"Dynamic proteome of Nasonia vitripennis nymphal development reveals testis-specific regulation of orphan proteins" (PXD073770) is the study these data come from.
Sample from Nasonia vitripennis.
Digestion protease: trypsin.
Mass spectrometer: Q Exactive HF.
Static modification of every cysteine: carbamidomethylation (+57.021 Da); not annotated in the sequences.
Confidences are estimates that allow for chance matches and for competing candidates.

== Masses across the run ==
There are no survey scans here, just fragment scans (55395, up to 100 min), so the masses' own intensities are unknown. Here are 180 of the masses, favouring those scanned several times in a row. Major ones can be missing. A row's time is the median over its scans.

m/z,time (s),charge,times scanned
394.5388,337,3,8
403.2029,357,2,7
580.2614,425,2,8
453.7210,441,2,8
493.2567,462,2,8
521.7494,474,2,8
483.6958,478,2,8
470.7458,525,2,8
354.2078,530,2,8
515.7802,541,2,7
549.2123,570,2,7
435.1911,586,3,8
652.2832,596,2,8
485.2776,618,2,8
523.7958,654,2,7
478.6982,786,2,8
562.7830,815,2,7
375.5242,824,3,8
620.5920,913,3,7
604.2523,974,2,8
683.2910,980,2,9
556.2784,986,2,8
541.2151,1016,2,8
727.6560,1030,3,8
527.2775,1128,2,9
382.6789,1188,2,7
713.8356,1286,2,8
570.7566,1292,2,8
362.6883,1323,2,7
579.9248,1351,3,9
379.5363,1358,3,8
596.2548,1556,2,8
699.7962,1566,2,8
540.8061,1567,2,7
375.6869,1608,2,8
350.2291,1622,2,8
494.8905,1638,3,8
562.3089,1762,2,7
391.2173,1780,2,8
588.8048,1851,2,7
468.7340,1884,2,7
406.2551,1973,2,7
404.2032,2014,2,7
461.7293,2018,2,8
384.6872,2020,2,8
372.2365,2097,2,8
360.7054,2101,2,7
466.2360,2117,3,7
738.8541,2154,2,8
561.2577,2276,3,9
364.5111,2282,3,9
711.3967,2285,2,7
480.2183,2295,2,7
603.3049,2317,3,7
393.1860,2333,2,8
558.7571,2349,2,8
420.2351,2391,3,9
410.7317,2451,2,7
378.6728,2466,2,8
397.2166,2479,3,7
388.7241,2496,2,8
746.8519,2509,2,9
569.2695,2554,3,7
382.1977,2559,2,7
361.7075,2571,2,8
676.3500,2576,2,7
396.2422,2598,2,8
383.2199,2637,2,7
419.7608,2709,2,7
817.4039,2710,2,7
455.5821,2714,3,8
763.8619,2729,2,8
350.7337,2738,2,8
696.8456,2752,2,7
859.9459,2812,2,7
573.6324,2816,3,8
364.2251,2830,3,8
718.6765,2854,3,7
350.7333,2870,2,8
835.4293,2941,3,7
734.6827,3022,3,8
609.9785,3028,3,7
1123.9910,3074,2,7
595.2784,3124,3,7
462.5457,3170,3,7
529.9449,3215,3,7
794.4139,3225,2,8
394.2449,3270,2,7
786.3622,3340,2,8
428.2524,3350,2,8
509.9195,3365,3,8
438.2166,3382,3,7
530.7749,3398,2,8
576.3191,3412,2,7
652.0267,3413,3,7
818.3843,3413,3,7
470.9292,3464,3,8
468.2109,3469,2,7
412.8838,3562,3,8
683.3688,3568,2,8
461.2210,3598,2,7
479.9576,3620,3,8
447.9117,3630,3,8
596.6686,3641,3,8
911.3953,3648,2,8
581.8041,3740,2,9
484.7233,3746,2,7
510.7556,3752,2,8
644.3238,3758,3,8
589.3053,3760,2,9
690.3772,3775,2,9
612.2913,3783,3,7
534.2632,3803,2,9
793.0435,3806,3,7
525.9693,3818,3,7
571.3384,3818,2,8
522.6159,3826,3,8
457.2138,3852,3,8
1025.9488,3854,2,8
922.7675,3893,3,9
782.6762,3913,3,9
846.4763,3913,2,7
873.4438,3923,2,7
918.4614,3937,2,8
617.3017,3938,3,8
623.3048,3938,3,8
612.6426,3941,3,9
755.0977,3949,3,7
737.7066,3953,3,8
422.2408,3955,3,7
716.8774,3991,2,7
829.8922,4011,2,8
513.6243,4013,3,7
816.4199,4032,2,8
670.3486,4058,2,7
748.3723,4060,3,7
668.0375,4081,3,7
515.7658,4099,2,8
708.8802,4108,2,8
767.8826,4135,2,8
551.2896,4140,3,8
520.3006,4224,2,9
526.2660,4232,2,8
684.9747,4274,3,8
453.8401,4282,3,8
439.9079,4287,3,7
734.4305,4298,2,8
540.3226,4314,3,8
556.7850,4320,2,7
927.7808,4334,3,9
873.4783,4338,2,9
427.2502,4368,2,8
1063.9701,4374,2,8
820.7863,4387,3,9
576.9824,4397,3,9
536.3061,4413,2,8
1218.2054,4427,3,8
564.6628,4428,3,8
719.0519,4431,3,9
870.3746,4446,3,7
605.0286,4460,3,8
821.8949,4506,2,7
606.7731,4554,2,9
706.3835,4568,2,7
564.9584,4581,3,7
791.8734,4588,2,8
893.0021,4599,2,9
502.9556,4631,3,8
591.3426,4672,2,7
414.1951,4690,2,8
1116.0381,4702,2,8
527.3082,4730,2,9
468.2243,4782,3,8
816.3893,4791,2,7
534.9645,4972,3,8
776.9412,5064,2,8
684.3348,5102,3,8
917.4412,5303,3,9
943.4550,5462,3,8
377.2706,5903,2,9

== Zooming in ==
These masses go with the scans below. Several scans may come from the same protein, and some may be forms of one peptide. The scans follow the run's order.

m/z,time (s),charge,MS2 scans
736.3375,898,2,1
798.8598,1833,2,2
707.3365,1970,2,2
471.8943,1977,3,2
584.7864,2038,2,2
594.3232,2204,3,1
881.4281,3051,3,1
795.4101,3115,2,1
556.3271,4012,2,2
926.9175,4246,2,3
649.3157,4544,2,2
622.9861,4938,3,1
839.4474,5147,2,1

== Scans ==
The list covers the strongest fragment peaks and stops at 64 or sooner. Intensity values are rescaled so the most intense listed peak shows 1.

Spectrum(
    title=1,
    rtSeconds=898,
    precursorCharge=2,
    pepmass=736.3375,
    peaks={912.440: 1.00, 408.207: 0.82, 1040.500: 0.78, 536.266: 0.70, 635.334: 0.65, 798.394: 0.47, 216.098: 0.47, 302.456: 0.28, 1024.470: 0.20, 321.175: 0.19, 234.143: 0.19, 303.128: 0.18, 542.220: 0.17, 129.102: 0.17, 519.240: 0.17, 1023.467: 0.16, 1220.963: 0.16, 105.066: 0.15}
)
Fragment annotation: 129.102: y1-H2O; 216.098: int SQ; 234.143: y2; 303.128: int SSQ; 321.175: y3; 408.207: y4; 519.240: y5-NH3; 536.266: y5; 542.220: b5-H2O; 635.334: y6; 798.394: y7; 912.440: y8; 1023.467: y9-NH3; 1024.470: y9-NH3 iso1; 1040.500: y9
Peptide: ESSQQNYVQSSSK
Posterior probability: 99%
Source protein: DUF4485 domain-containing protein (A0A7M7LTV2)

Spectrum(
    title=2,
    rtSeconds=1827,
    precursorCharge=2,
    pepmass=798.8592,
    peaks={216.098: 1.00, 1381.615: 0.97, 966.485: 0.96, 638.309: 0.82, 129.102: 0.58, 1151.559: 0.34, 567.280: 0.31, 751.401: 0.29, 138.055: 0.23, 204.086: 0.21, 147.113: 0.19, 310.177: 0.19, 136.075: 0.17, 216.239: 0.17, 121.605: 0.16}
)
Fragment annotation: 129.102: y1-H2O; 136.075: Y immonium; 147.113: y1; 216.098: b2; 310.177: y2; 567.280: y4; 638.309: y5; 751.401: y6; 966.485: y8; 1151.559: y10; 1381.615: y12
Peptide: SQDDGQSQLAEQYK
Posterior probability: 99%
Source protein: DUF4485 domain-containing protein (A0A7M7LTV2)

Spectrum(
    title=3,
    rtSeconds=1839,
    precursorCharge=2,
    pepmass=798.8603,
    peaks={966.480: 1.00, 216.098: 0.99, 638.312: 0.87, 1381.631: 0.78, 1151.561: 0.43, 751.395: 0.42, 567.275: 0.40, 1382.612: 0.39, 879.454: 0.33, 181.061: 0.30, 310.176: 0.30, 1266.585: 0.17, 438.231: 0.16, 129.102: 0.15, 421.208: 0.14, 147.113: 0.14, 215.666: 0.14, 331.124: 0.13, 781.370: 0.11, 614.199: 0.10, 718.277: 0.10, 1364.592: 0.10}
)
The same precursor as scan 2 and at about the same time. Shared peaks include that scan's y1, y2, y4, y5, y6, y8, y10 and y12.
Fragment annotation: 129.102: y1-H2O; 147.113: y1; 216.098: b2; 310.176: y2; 331.124: b3; 421.208: y3-NH3; 438.231: y3; 567.275: y4; 614.199: b6-NH3; 638.312: y5; 718.277: b7; 751.395: y6; 879.454: y7; 966.480: y8; 1151.561: y10; 1266.585: y11; 1364.592: y12-NH3; 1381.631: y12
Peptide: SQDDGQSQLAEQYK
Posterior probability: 99%
Source protein: DUF4485 domain-containing protein (A0A7M7LTV2)

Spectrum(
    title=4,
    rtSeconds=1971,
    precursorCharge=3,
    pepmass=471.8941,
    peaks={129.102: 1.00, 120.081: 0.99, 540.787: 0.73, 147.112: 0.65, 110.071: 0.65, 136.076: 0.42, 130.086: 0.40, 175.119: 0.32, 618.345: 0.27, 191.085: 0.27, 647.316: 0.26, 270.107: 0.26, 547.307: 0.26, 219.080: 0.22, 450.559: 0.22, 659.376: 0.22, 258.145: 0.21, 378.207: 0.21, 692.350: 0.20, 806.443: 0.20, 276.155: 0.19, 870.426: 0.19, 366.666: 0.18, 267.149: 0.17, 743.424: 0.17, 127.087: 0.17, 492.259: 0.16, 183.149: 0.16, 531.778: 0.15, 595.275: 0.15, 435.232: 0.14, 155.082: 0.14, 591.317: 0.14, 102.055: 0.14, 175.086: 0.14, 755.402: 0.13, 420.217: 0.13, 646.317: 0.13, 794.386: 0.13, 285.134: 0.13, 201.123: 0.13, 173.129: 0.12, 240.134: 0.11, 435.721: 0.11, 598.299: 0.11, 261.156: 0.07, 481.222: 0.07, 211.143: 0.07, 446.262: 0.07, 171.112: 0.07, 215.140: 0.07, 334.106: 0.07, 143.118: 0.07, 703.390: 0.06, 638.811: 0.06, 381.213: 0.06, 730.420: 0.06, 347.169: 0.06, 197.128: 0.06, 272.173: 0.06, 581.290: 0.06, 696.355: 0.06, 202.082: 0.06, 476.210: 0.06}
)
Fragment annotation: 102.055: E immonium; 110.071: H immonium; 129.102: y1-H2O; 130.086: y1-NH3; 147.112: y1; 155.082: b2-CH4SO; 191.085: a2; 219.080: b2; 258.145: y2-H2O; 270.107: b3-CH4SO; 276.155: y2; 334.106: b3; 378.207: y7++; 435.721: y8++; 446.262: y4; 450.559: parent-CH4SO+++; 492.259: y9++; 531.778: y10-H2O++; 540.787: y10++; 547.307: y5; 595.275: b6-CH4SO; 598.299: y11++; 618.345: y6; 755.402: y7; 870.426: y8
Peptide: M[Oxidation]ADPLDHATGIEK
Posterior probability: 99%
Source protein: Uncharacterized protein (100114898, A0A7M6UM73)

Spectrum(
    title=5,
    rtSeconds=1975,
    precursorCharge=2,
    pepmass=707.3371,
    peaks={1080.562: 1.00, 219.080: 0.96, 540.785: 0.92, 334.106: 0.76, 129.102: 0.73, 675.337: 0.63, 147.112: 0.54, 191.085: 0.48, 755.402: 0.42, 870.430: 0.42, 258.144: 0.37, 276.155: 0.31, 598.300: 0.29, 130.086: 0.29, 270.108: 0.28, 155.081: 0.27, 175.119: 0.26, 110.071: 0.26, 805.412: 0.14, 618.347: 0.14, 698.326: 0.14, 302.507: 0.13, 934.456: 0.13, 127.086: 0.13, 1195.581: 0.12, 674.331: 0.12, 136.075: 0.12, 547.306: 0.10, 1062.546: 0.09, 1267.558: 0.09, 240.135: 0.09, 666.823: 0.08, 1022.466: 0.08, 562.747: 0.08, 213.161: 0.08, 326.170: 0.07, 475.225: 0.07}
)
Same neutral mass as scan 4, in a different charge state and at about the same time. Shared peaks include that scan's y1, y2, y5, y6, y7, y8, y10++ and y11++.
Fragment annotation: 110.071: H immonium; 129.102: y1-H2O; 130.086: y1-NH3; 147.112: y1; 155.081: b2-CH4SO; 191.085: a2; 219.080: b2; 258.144: y2-H2O; 270.108: b3-CH4SO; 276.155: y2; 326.170: int DPL; 334.106: b3; 540.785: y10++; 547.306: y5; 598.300: y11++; 618.347: y6; 675.337: parent-CH4SO++; 698.326: parent-H2O++; 755.402: y7; 870.430: y8; 1062.546: y10-H2O; 1080.562: y10; 1195.581: y11; 1267.558: b12
Peptide: M[Oxidation]ADPLDHATGIEK
Posterior probability: 99%
Source protein: Uncharacterized protein (100114898, A0A7M6UM73)

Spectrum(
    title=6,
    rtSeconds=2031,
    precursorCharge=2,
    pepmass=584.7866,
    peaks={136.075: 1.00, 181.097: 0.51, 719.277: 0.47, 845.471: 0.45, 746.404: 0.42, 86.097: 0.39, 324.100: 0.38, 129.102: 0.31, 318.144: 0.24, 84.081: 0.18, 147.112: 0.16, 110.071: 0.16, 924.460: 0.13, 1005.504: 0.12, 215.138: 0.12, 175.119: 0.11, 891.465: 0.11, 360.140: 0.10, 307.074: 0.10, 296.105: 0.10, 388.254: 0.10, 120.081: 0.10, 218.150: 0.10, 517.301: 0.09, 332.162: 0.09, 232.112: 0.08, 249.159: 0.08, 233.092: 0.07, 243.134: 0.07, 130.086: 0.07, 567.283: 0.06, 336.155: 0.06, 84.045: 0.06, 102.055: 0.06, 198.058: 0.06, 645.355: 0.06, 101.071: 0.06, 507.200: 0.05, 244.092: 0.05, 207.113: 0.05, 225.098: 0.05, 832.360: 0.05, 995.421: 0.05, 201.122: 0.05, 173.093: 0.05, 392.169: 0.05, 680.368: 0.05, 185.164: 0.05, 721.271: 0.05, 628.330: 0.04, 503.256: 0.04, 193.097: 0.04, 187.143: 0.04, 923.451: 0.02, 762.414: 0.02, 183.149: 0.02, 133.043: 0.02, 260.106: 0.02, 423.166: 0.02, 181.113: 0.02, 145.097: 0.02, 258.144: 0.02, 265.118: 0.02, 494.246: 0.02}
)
Fragment annotation: 84.045: E-H2O immonium; 84.081: K-NH3 immonium; 86.097: L/I immonium; 101.071: Q immonium; 102.055: E immonium; 129.102: y1-H2O; 130.086: y1-NH3; 133.043: C(cam) immonium; 136.075: Y immonium; 147.112: y1; 201.122: y2-NH3; 218.150: y2; 232.112: int CV-CO; 260.106: int CV; 296.105: a2; 324.100: b2; 388.254: y4; 423.166: b3; 494.246: y9-H2O++; 503.256: y9++; 517.301: y5; 628.330: y6-NH3; 645.355: y6; 746.404: y7; 845.471: y8; 1005.504: y9
Peptide: YCVTQEGLAK
Posterior probability: 99%
Source protein: folate gamma-glutamyl hydrolase (A0A7M7QVJ1)

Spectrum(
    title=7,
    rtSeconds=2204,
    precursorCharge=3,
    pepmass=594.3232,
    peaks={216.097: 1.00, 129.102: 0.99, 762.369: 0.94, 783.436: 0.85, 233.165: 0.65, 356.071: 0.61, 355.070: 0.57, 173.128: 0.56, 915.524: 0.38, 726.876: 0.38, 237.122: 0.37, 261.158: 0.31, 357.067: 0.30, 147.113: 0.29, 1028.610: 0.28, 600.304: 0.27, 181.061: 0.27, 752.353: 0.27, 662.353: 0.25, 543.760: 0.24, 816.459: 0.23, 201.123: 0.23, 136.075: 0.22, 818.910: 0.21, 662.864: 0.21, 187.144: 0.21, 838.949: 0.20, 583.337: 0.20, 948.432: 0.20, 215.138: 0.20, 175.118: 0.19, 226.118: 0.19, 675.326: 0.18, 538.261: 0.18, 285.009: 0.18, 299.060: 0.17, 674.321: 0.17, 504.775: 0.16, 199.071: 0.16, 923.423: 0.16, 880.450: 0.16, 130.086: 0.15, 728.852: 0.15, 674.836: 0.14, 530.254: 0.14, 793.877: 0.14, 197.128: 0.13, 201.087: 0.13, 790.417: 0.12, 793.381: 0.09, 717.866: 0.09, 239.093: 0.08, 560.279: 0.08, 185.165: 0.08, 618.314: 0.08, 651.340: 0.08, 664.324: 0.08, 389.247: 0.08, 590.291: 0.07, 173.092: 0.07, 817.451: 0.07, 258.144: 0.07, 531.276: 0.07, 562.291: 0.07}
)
Fragment annotation: 129.102: y1-H2O; 130.086: y1-NH3; 147.113: y1; 199.071: b2-NH3; 216.097: b2; 389.247: y3; 531.276: b10-H2O++; 583.337: y10++; 783.436: y14++; 816.459: y7; 838.949: y15-NH3++; 915.524: y8; 1028.610: y9
Peptide: SQLESAHIVNEALNKK
Posterior probability: 90%
Source protein: DUF4485 domain-containing protein (A0A7M7LTV2)

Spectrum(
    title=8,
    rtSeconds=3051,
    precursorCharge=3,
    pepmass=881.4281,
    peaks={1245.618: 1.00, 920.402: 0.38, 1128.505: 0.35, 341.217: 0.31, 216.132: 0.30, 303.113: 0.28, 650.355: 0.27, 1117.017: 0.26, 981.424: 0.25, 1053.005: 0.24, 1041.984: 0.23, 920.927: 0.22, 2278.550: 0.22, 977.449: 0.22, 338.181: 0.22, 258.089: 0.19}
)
Fragment annotation: 338.181: b3; 981.424: y8; 1117.017: y20++; 1128.505: y9
Peptide: ISHAENSAVLSPAVHFYEQPDSSR as its M+1 isotope
Posterior probability: 60%
Competing matches: none of these, probability 40%
Source protein: DUF4485 domain-containing protein (A0A7M7LTV2), if the peptide is right

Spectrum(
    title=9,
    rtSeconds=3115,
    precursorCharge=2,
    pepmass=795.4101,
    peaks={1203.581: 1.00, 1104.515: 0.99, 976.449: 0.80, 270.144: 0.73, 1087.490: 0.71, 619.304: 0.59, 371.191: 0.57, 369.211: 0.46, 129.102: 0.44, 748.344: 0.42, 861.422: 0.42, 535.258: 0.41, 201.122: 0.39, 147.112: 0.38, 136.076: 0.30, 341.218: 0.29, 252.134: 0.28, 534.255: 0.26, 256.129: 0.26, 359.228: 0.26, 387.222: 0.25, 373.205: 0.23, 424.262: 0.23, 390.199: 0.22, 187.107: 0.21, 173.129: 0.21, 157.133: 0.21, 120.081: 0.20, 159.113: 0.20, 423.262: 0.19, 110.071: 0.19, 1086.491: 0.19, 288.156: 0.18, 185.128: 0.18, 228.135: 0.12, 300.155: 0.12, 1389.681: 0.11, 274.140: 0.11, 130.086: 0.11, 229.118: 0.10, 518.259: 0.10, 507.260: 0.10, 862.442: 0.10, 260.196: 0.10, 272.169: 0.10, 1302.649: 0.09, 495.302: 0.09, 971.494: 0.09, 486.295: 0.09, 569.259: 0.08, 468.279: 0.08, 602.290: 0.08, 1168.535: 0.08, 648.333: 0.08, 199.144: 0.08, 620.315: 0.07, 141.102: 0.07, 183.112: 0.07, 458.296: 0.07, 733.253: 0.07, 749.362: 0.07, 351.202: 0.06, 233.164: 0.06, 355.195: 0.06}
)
Fragment annotation: 129.102: y1-H2O; 130.086: y1-NH3; 147.112: y1; 159.113: int SV-CO; 173.129: a2; 183.112: b2-H2O; 187.107: int SV; 199.144: int VV; 201.122: b2; 228.135: int VQ; 229.118: int DL; 256.129: int SSV-H2O; 270.144: b3-H2O; 274.140: int SSV; 288.156: b3; 359.228: a4; 369.211: b4-H2O; 373.205: int SSVV; 387.222: b4; 390.199: y3; 458.296: a5; 468.279: b5-H2O; 486.295: b5; 518.259: y4; 602.290: y10++; 619.304: y5; 748.344: y6; 861.422: y7; 971.494: b9; 976.449: y8; 1086.491: y9-H2O; 1087.490: y9-NH3; 1104.515: y9; 1203.581: y10; 1302.649: y11; 1389.681: y12
Peptide: LSSVVQDLETQNEK
Posterior probability: 90%
Source protein: DUF4485 domain-containing protein (A0A7M7LTV2)

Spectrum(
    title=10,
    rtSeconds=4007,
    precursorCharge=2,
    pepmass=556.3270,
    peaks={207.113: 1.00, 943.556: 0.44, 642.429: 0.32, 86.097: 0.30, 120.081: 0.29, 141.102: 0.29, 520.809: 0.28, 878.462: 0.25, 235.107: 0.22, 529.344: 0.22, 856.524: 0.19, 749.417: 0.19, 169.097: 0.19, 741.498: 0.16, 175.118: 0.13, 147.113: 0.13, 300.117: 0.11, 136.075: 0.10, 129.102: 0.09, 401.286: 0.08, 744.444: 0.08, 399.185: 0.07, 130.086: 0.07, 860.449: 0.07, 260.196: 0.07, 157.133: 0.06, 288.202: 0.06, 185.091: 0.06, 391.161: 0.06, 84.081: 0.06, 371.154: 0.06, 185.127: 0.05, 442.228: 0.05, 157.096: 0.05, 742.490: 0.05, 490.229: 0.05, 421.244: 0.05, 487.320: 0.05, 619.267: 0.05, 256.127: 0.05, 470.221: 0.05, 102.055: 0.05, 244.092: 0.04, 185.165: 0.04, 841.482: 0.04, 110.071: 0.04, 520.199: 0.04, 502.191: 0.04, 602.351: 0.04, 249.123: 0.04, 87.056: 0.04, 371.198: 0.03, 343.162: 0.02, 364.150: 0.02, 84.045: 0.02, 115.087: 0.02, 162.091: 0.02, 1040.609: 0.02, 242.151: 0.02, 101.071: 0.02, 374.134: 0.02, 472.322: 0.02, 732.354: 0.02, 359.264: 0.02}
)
Fragment annotation: 84.045: Q-NH3 immonium; 86.097: L/I immonium; 101.071: Q immonium; 141.102: a2; 157.096: int PS-CO; 169.097: b2; 175.118: y1; 185.091: int PS; 242.151: int IQ; 256.127: b3; 288.202: y2; 300.117: int PSD; 343.162: a4; 371.154: b4; 399.185: int PSDV; 401.286: y3; 442.228: a5; 470.221: b5; 520.809: y9++; 529.344: y4; 642.429: y5; 741.498: y6; 856.524: y7; 943.556: y8; 1040.609: y9
Peptide: APSDVIQILR
Posterior probability: 99%
Source protein: folate gamma-glutamyl hydrolase (A0A7M7QVJ1)
Likely also present: SFEFDQVIK (2+, m/z 556.78): 147.113: y1; 235.107: b2; 260.196: y2; 359.264: y3; 364.150: b3; 487.320: y4; 602.351: y5; 749.417: y6; 878.462: y7

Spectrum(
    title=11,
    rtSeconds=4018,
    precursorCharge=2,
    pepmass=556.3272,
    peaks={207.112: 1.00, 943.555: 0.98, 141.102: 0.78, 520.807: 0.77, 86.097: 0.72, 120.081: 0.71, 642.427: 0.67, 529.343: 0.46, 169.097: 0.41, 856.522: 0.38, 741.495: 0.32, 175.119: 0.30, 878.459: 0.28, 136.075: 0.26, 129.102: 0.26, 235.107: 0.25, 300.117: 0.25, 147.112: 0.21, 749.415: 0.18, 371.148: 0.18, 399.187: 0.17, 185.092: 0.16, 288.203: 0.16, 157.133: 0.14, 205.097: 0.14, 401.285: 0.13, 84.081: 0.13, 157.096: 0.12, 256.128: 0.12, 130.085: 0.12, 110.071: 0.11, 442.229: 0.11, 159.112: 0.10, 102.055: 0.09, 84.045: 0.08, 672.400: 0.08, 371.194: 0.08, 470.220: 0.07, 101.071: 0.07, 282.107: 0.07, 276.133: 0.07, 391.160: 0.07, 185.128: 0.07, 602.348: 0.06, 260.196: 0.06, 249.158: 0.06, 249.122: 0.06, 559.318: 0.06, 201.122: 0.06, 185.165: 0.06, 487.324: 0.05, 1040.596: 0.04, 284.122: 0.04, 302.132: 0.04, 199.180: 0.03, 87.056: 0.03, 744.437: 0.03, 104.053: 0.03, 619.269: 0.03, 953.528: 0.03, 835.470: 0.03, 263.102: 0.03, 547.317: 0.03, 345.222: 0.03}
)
Same precursor as scan 10 and at about the same time. Shared peaks include that scan's y2, y3, y4, y5, y6, y7, y8 and y9++.
Fragment annotation: 84.045: Q-NH3 immonium; 86.097: L/I immonium; 101.071: Q immonium; 141.102: a2; 157.096: int PS-CO; 169.097: b2; 175.119: y1; 185.092: int PS; 256.128: b3; 282.107: int PSD-H2O; 284.122: int SDV-H2O; 288.203: y2; 300.117: int PSD; 302.132: int SDV; 399.187: int PSDV; 401.285: y3; 442.229: a5; 470.220: b5; 520.807: y9++; 529.343: y4; 547.317: parent-H2O++; 642.427: y5; 741.495: y6; 856.522: y7; 943.555: y8
Peptide: APSDVIQILR
Posterior probability: 99%
Source protein: folate gamma-glutamyl hydrolase (A0A7M7QVJ1)
Likely also present: SFEFDQVIK (2+, m/z 556.78): 147.112: y1; 235.107: b2; 260.196: y2; 487.324: y4; 602.348: y5; 749.415: y6; 878.459: y7

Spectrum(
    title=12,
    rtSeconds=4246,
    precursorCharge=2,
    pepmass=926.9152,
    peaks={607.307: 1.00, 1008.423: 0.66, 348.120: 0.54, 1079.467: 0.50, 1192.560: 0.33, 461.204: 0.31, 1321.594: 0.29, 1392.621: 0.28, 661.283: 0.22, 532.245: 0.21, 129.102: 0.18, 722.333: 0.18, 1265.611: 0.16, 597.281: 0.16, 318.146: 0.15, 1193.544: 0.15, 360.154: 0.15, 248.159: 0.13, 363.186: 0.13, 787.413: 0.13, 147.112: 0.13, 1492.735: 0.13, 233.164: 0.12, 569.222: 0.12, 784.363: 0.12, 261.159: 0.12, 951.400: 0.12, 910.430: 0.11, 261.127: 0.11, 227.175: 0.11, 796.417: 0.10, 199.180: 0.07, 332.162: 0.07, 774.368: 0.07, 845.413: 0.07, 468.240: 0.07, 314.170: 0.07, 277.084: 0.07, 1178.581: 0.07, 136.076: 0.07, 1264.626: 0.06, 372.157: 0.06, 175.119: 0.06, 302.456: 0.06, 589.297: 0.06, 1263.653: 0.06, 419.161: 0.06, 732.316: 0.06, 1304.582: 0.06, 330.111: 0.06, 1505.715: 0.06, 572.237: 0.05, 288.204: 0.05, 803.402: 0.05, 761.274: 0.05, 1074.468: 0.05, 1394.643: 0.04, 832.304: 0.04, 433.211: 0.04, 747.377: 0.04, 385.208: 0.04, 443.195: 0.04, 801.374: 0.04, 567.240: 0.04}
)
Fragment annotation: 129.102: y1-H2O; 147.112: y1; 248.159: y2; 261.127: int M[Oxidation]L; 277.084: int EM[Oxidation]; 314.170: int LAE; 330.111: b3-H2O; 332.162: int M[Oxidation]LA; 348.120: b3; 360.154: int DPF; 363.186: y3; 385.208: int AELA; 433.211: a4; 443.195: b4-H2O; 461.204: b4; 532.245: b5; 589.297: y5-H2O; 607.307: y5; 661.283: b6; 722.333: y6; 774.368: b7; 845.413: b8; 951.400: y8; 1008.423: y9; 1079.467: y10; 1321.594: y12; 1392.621: y13; 1505.715: y14
Peptide: AEM[Oxidation]LAELAGNDDPFDTK
Posterior probability: 99%
Source protein: Uncharacterized protein (100114898, A0A7M6UM73)

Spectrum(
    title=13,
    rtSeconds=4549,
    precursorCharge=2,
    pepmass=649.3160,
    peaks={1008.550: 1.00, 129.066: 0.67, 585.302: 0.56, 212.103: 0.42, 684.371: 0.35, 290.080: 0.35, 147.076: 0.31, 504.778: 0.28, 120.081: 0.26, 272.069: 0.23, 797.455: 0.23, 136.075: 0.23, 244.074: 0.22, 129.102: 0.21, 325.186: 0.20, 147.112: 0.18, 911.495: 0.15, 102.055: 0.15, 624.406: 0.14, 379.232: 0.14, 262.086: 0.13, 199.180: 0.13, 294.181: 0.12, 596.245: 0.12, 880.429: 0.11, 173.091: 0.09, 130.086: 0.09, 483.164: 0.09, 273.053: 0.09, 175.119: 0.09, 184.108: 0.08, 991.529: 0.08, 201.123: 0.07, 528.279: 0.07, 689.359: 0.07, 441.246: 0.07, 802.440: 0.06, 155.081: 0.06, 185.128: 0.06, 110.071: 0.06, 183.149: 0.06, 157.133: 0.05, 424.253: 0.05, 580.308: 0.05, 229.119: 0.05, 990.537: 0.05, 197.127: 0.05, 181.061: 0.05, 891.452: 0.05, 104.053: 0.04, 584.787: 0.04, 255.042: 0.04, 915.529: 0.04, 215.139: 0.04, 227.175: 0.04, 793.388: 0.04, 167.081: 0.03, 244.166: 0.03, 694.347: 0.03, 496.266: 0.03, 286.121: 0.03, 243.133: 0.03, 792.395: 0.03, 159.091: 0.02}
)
Fragment annotation: 102.055: a1; 120.081: F immonium; 129.102: y1-H2O; 130.086: y1-NH3; 147.112: y1; 184.108: int PN-CO; 212.103: int PN; 262.086: a2; 272.069: b2-H2O; 290.080: b2; 294.181: y2; 325.186: int PNL; 424.253: int PNLV; 441.246: y3; 483.164: b4-H2O; 496.266: y9-NH3++; 504.778: y9++; 528.279: y4; 584.787: y10++; 585.302: y5; 596.245: b5-H2O; 684.371: y6; 797.455: y7; 911.495: y8; 990.537: y9-H2O; 991.529: y9-NH3; 1008.550: y9
Peptide: ECPNLVGSFFK
Posterior probability: 99%
Source protein: Uncharacterized protein (100114898, A0A7M6UM73)

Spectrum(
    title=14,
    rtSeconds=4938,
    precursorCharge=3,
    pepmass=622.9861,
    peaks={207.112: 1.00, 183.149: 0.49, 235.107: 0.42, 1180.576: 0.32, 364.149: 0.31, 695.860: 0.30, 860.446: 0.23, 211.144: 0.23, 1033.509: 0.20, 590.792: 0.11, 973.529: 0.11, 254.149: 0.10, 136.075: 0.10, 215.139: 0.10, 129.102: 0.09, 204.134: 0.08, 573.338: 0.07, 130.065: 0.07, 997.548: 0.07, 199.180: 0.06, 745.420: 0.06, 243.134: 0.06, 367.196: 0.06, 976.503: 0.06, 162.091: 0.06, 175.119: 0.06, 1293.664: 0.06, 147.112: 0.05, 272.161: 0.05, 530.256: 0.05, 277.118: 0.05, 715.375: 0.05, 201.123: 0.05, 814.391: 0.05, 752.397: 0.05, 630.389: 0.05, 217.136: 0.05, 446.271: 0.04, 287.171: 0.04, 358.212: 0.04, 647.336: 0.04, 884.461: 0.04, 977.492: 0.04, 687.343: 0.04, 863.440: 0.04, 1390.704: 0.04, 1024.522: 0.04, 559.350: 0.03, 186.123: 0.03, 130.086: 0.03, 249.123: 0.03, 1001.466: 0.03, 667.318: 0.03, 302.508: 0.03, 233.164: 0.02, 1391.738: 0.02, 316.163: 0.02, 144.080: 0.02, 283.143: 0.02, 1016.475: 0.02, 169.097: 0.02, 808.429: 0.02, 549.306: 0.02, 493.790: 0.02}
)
Fragment annotation: 129.102: y1-H2O; 130.086: y1-NH3; 136.075: Y immonium; 147.112: y1; 364.149: b3; 647.336: y10++; 687.343: y11-NH3++; 695.860: y11++; 752.397: y12++; 1293.664: y10; 1390.704: y11
Peptide: TDFIPVEFYDVRHTK
Posterior probability: 90%
Source protein: Myotubularin-related protein 13 (A0A7M7GB50)
Likely also present: ASLIDDALSIAR (2+, m/z 622.85): 175.119: y1; 272.161: b3; 446.271: y4; 559.350: y5; 630.389: y6; 745.420: y7; 860.446: y8; 973.529: y9

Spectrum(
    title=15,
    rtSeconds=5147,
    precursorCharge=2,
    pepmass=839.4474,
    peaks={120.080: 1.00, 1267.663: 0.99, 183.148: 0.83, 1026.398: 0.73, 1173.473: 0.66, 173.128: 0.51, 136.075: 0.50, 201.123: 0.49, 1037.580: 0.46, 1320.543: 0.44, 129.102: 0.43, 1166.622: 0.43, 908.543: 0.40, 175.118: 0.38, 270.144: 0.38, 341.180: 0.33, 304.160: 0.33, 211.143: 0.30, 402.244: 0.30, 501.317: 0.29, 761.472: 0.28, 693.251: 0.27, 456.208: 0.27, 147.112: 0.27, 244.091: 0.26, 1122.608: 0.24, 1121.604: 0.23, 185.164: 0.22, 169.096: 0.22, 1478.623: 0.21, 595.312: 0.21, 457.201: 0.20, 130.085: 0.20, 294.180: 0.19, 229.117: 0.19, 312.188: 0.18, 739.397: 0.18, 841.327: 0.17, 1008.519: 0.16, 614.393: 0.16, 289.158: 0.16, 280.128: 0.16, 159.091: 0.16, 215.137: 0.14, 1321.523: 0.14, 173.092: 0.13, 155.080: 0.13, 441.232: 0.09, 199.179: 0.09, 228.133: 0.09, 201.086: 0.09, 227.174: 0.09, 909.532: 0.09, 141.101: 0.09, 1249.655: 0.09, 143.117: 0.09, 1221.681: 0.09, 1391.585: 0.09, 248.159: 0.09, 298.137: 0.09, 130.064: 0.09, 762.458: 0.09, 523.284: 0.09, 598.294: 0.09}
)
Fragment annotation: 120.080: F immonium; 173.092: a2; 175.118: y1; 201.086: b2; 270.144: a3; 280.128: b3-H2O; 289.158: y2; 294.180: int PIT-H2O; 298.137: b3; 312.188: int PIT; 402.244: y3; 441.232: int PITE; 501.317: y4; 614.393: y5; 739.397: y12++; 761.472: y6; 908.543: y7; 1037.580: y8; 1166.622: y9; 1249.655: y10-H2O; 1267.663: y10
Peptide: EAPITEEFFIVINR
Posterior probability: 99%
Source protein: Conserved oligomeric Golgi complex subunit 6 (100114404, A0A7M7G1N8)

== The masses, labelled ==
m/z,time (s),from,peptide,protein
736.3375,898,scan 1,ESSQQNYVQSSSK,DUF4485 domain-containing protein (A0A7M7LTV2)
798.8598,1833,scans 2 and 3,SQDDGQSQLAEQYK,DUF4485 domain-containing protein (A0A7M7LTV2)
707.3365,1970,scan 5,M[Oxidation]ADPLDHATGIEK,Uncharacterized protein (A0A7M6UM73)
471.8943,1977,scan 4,M[Oxidation]ADPLDHATGIEK,Uncharacterized protein (A0A7M6UM73)
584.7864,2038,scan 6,YCVTQEGLAK,folate gamma-glutamyl hydrolase (A0A7M7QVJ1)
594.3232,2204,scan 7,SQLESAHIVNEALNKK,DUF4485 domain-containing protein (A0A7M7LTV2)
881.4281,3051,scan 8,ISHAENSAVLSPAVHFYEQPDSSR as its M+1 isotope (uncertain),"DUF4485 domain-containing protein (A0A7M7LTV2), if the peptide is right"
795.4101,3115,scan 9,LSSVVQDLETQNEK,DUF4485 domain-containing protein (A0A7M7LTV2)
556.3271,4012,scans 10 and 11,APSDVIQILR,folate gamma-glutamyl hydrolase (A0A7M7QVJ1)
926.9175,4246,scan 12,AEM[Oxidation]LAELAGNDDPFDTK,Uncharacterized protein (A0A7M6UM73)
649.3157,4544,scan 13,ECPNLVGSFFK,Uncharacterized protein (A0A7M6UM73)
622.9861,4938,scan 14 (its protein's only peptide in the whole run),TDFIPVEFYDVRHTK,Myotubularin-related protein 13 (A0A7M7GB50) (rests on one peptide)
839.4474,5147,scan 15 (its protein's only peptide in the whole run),EAPITEEFFIVINR,Conserved oligomeric Golgi complex subunit 6 (A0A7M7G1N8) (rests on one peptide)

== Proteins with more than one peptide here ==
- Scans 1, 2, 3, 7 and 9: 4 peptides of DUF4485 domain-containing protein (A0A7M7LTV2). These scans cover residues 188-201, 273-288, 298-310 and 373-386 of its 512 residues. Scan 8 may belong here too.
- Scans 4, 5, 12 and 13: 3 peptides of Uncharacterized protein (100114898, A0A7M6UM73). These scans cover residues 29-58 and 68-78 of its 122 residues.
- Scans 6, 10 and 11: 2 peptides of folate gamma-glutamyl hydrolase (A0A7M7QVJ1). These scans cover residues 619-628 and 639-648 of its 764 residues.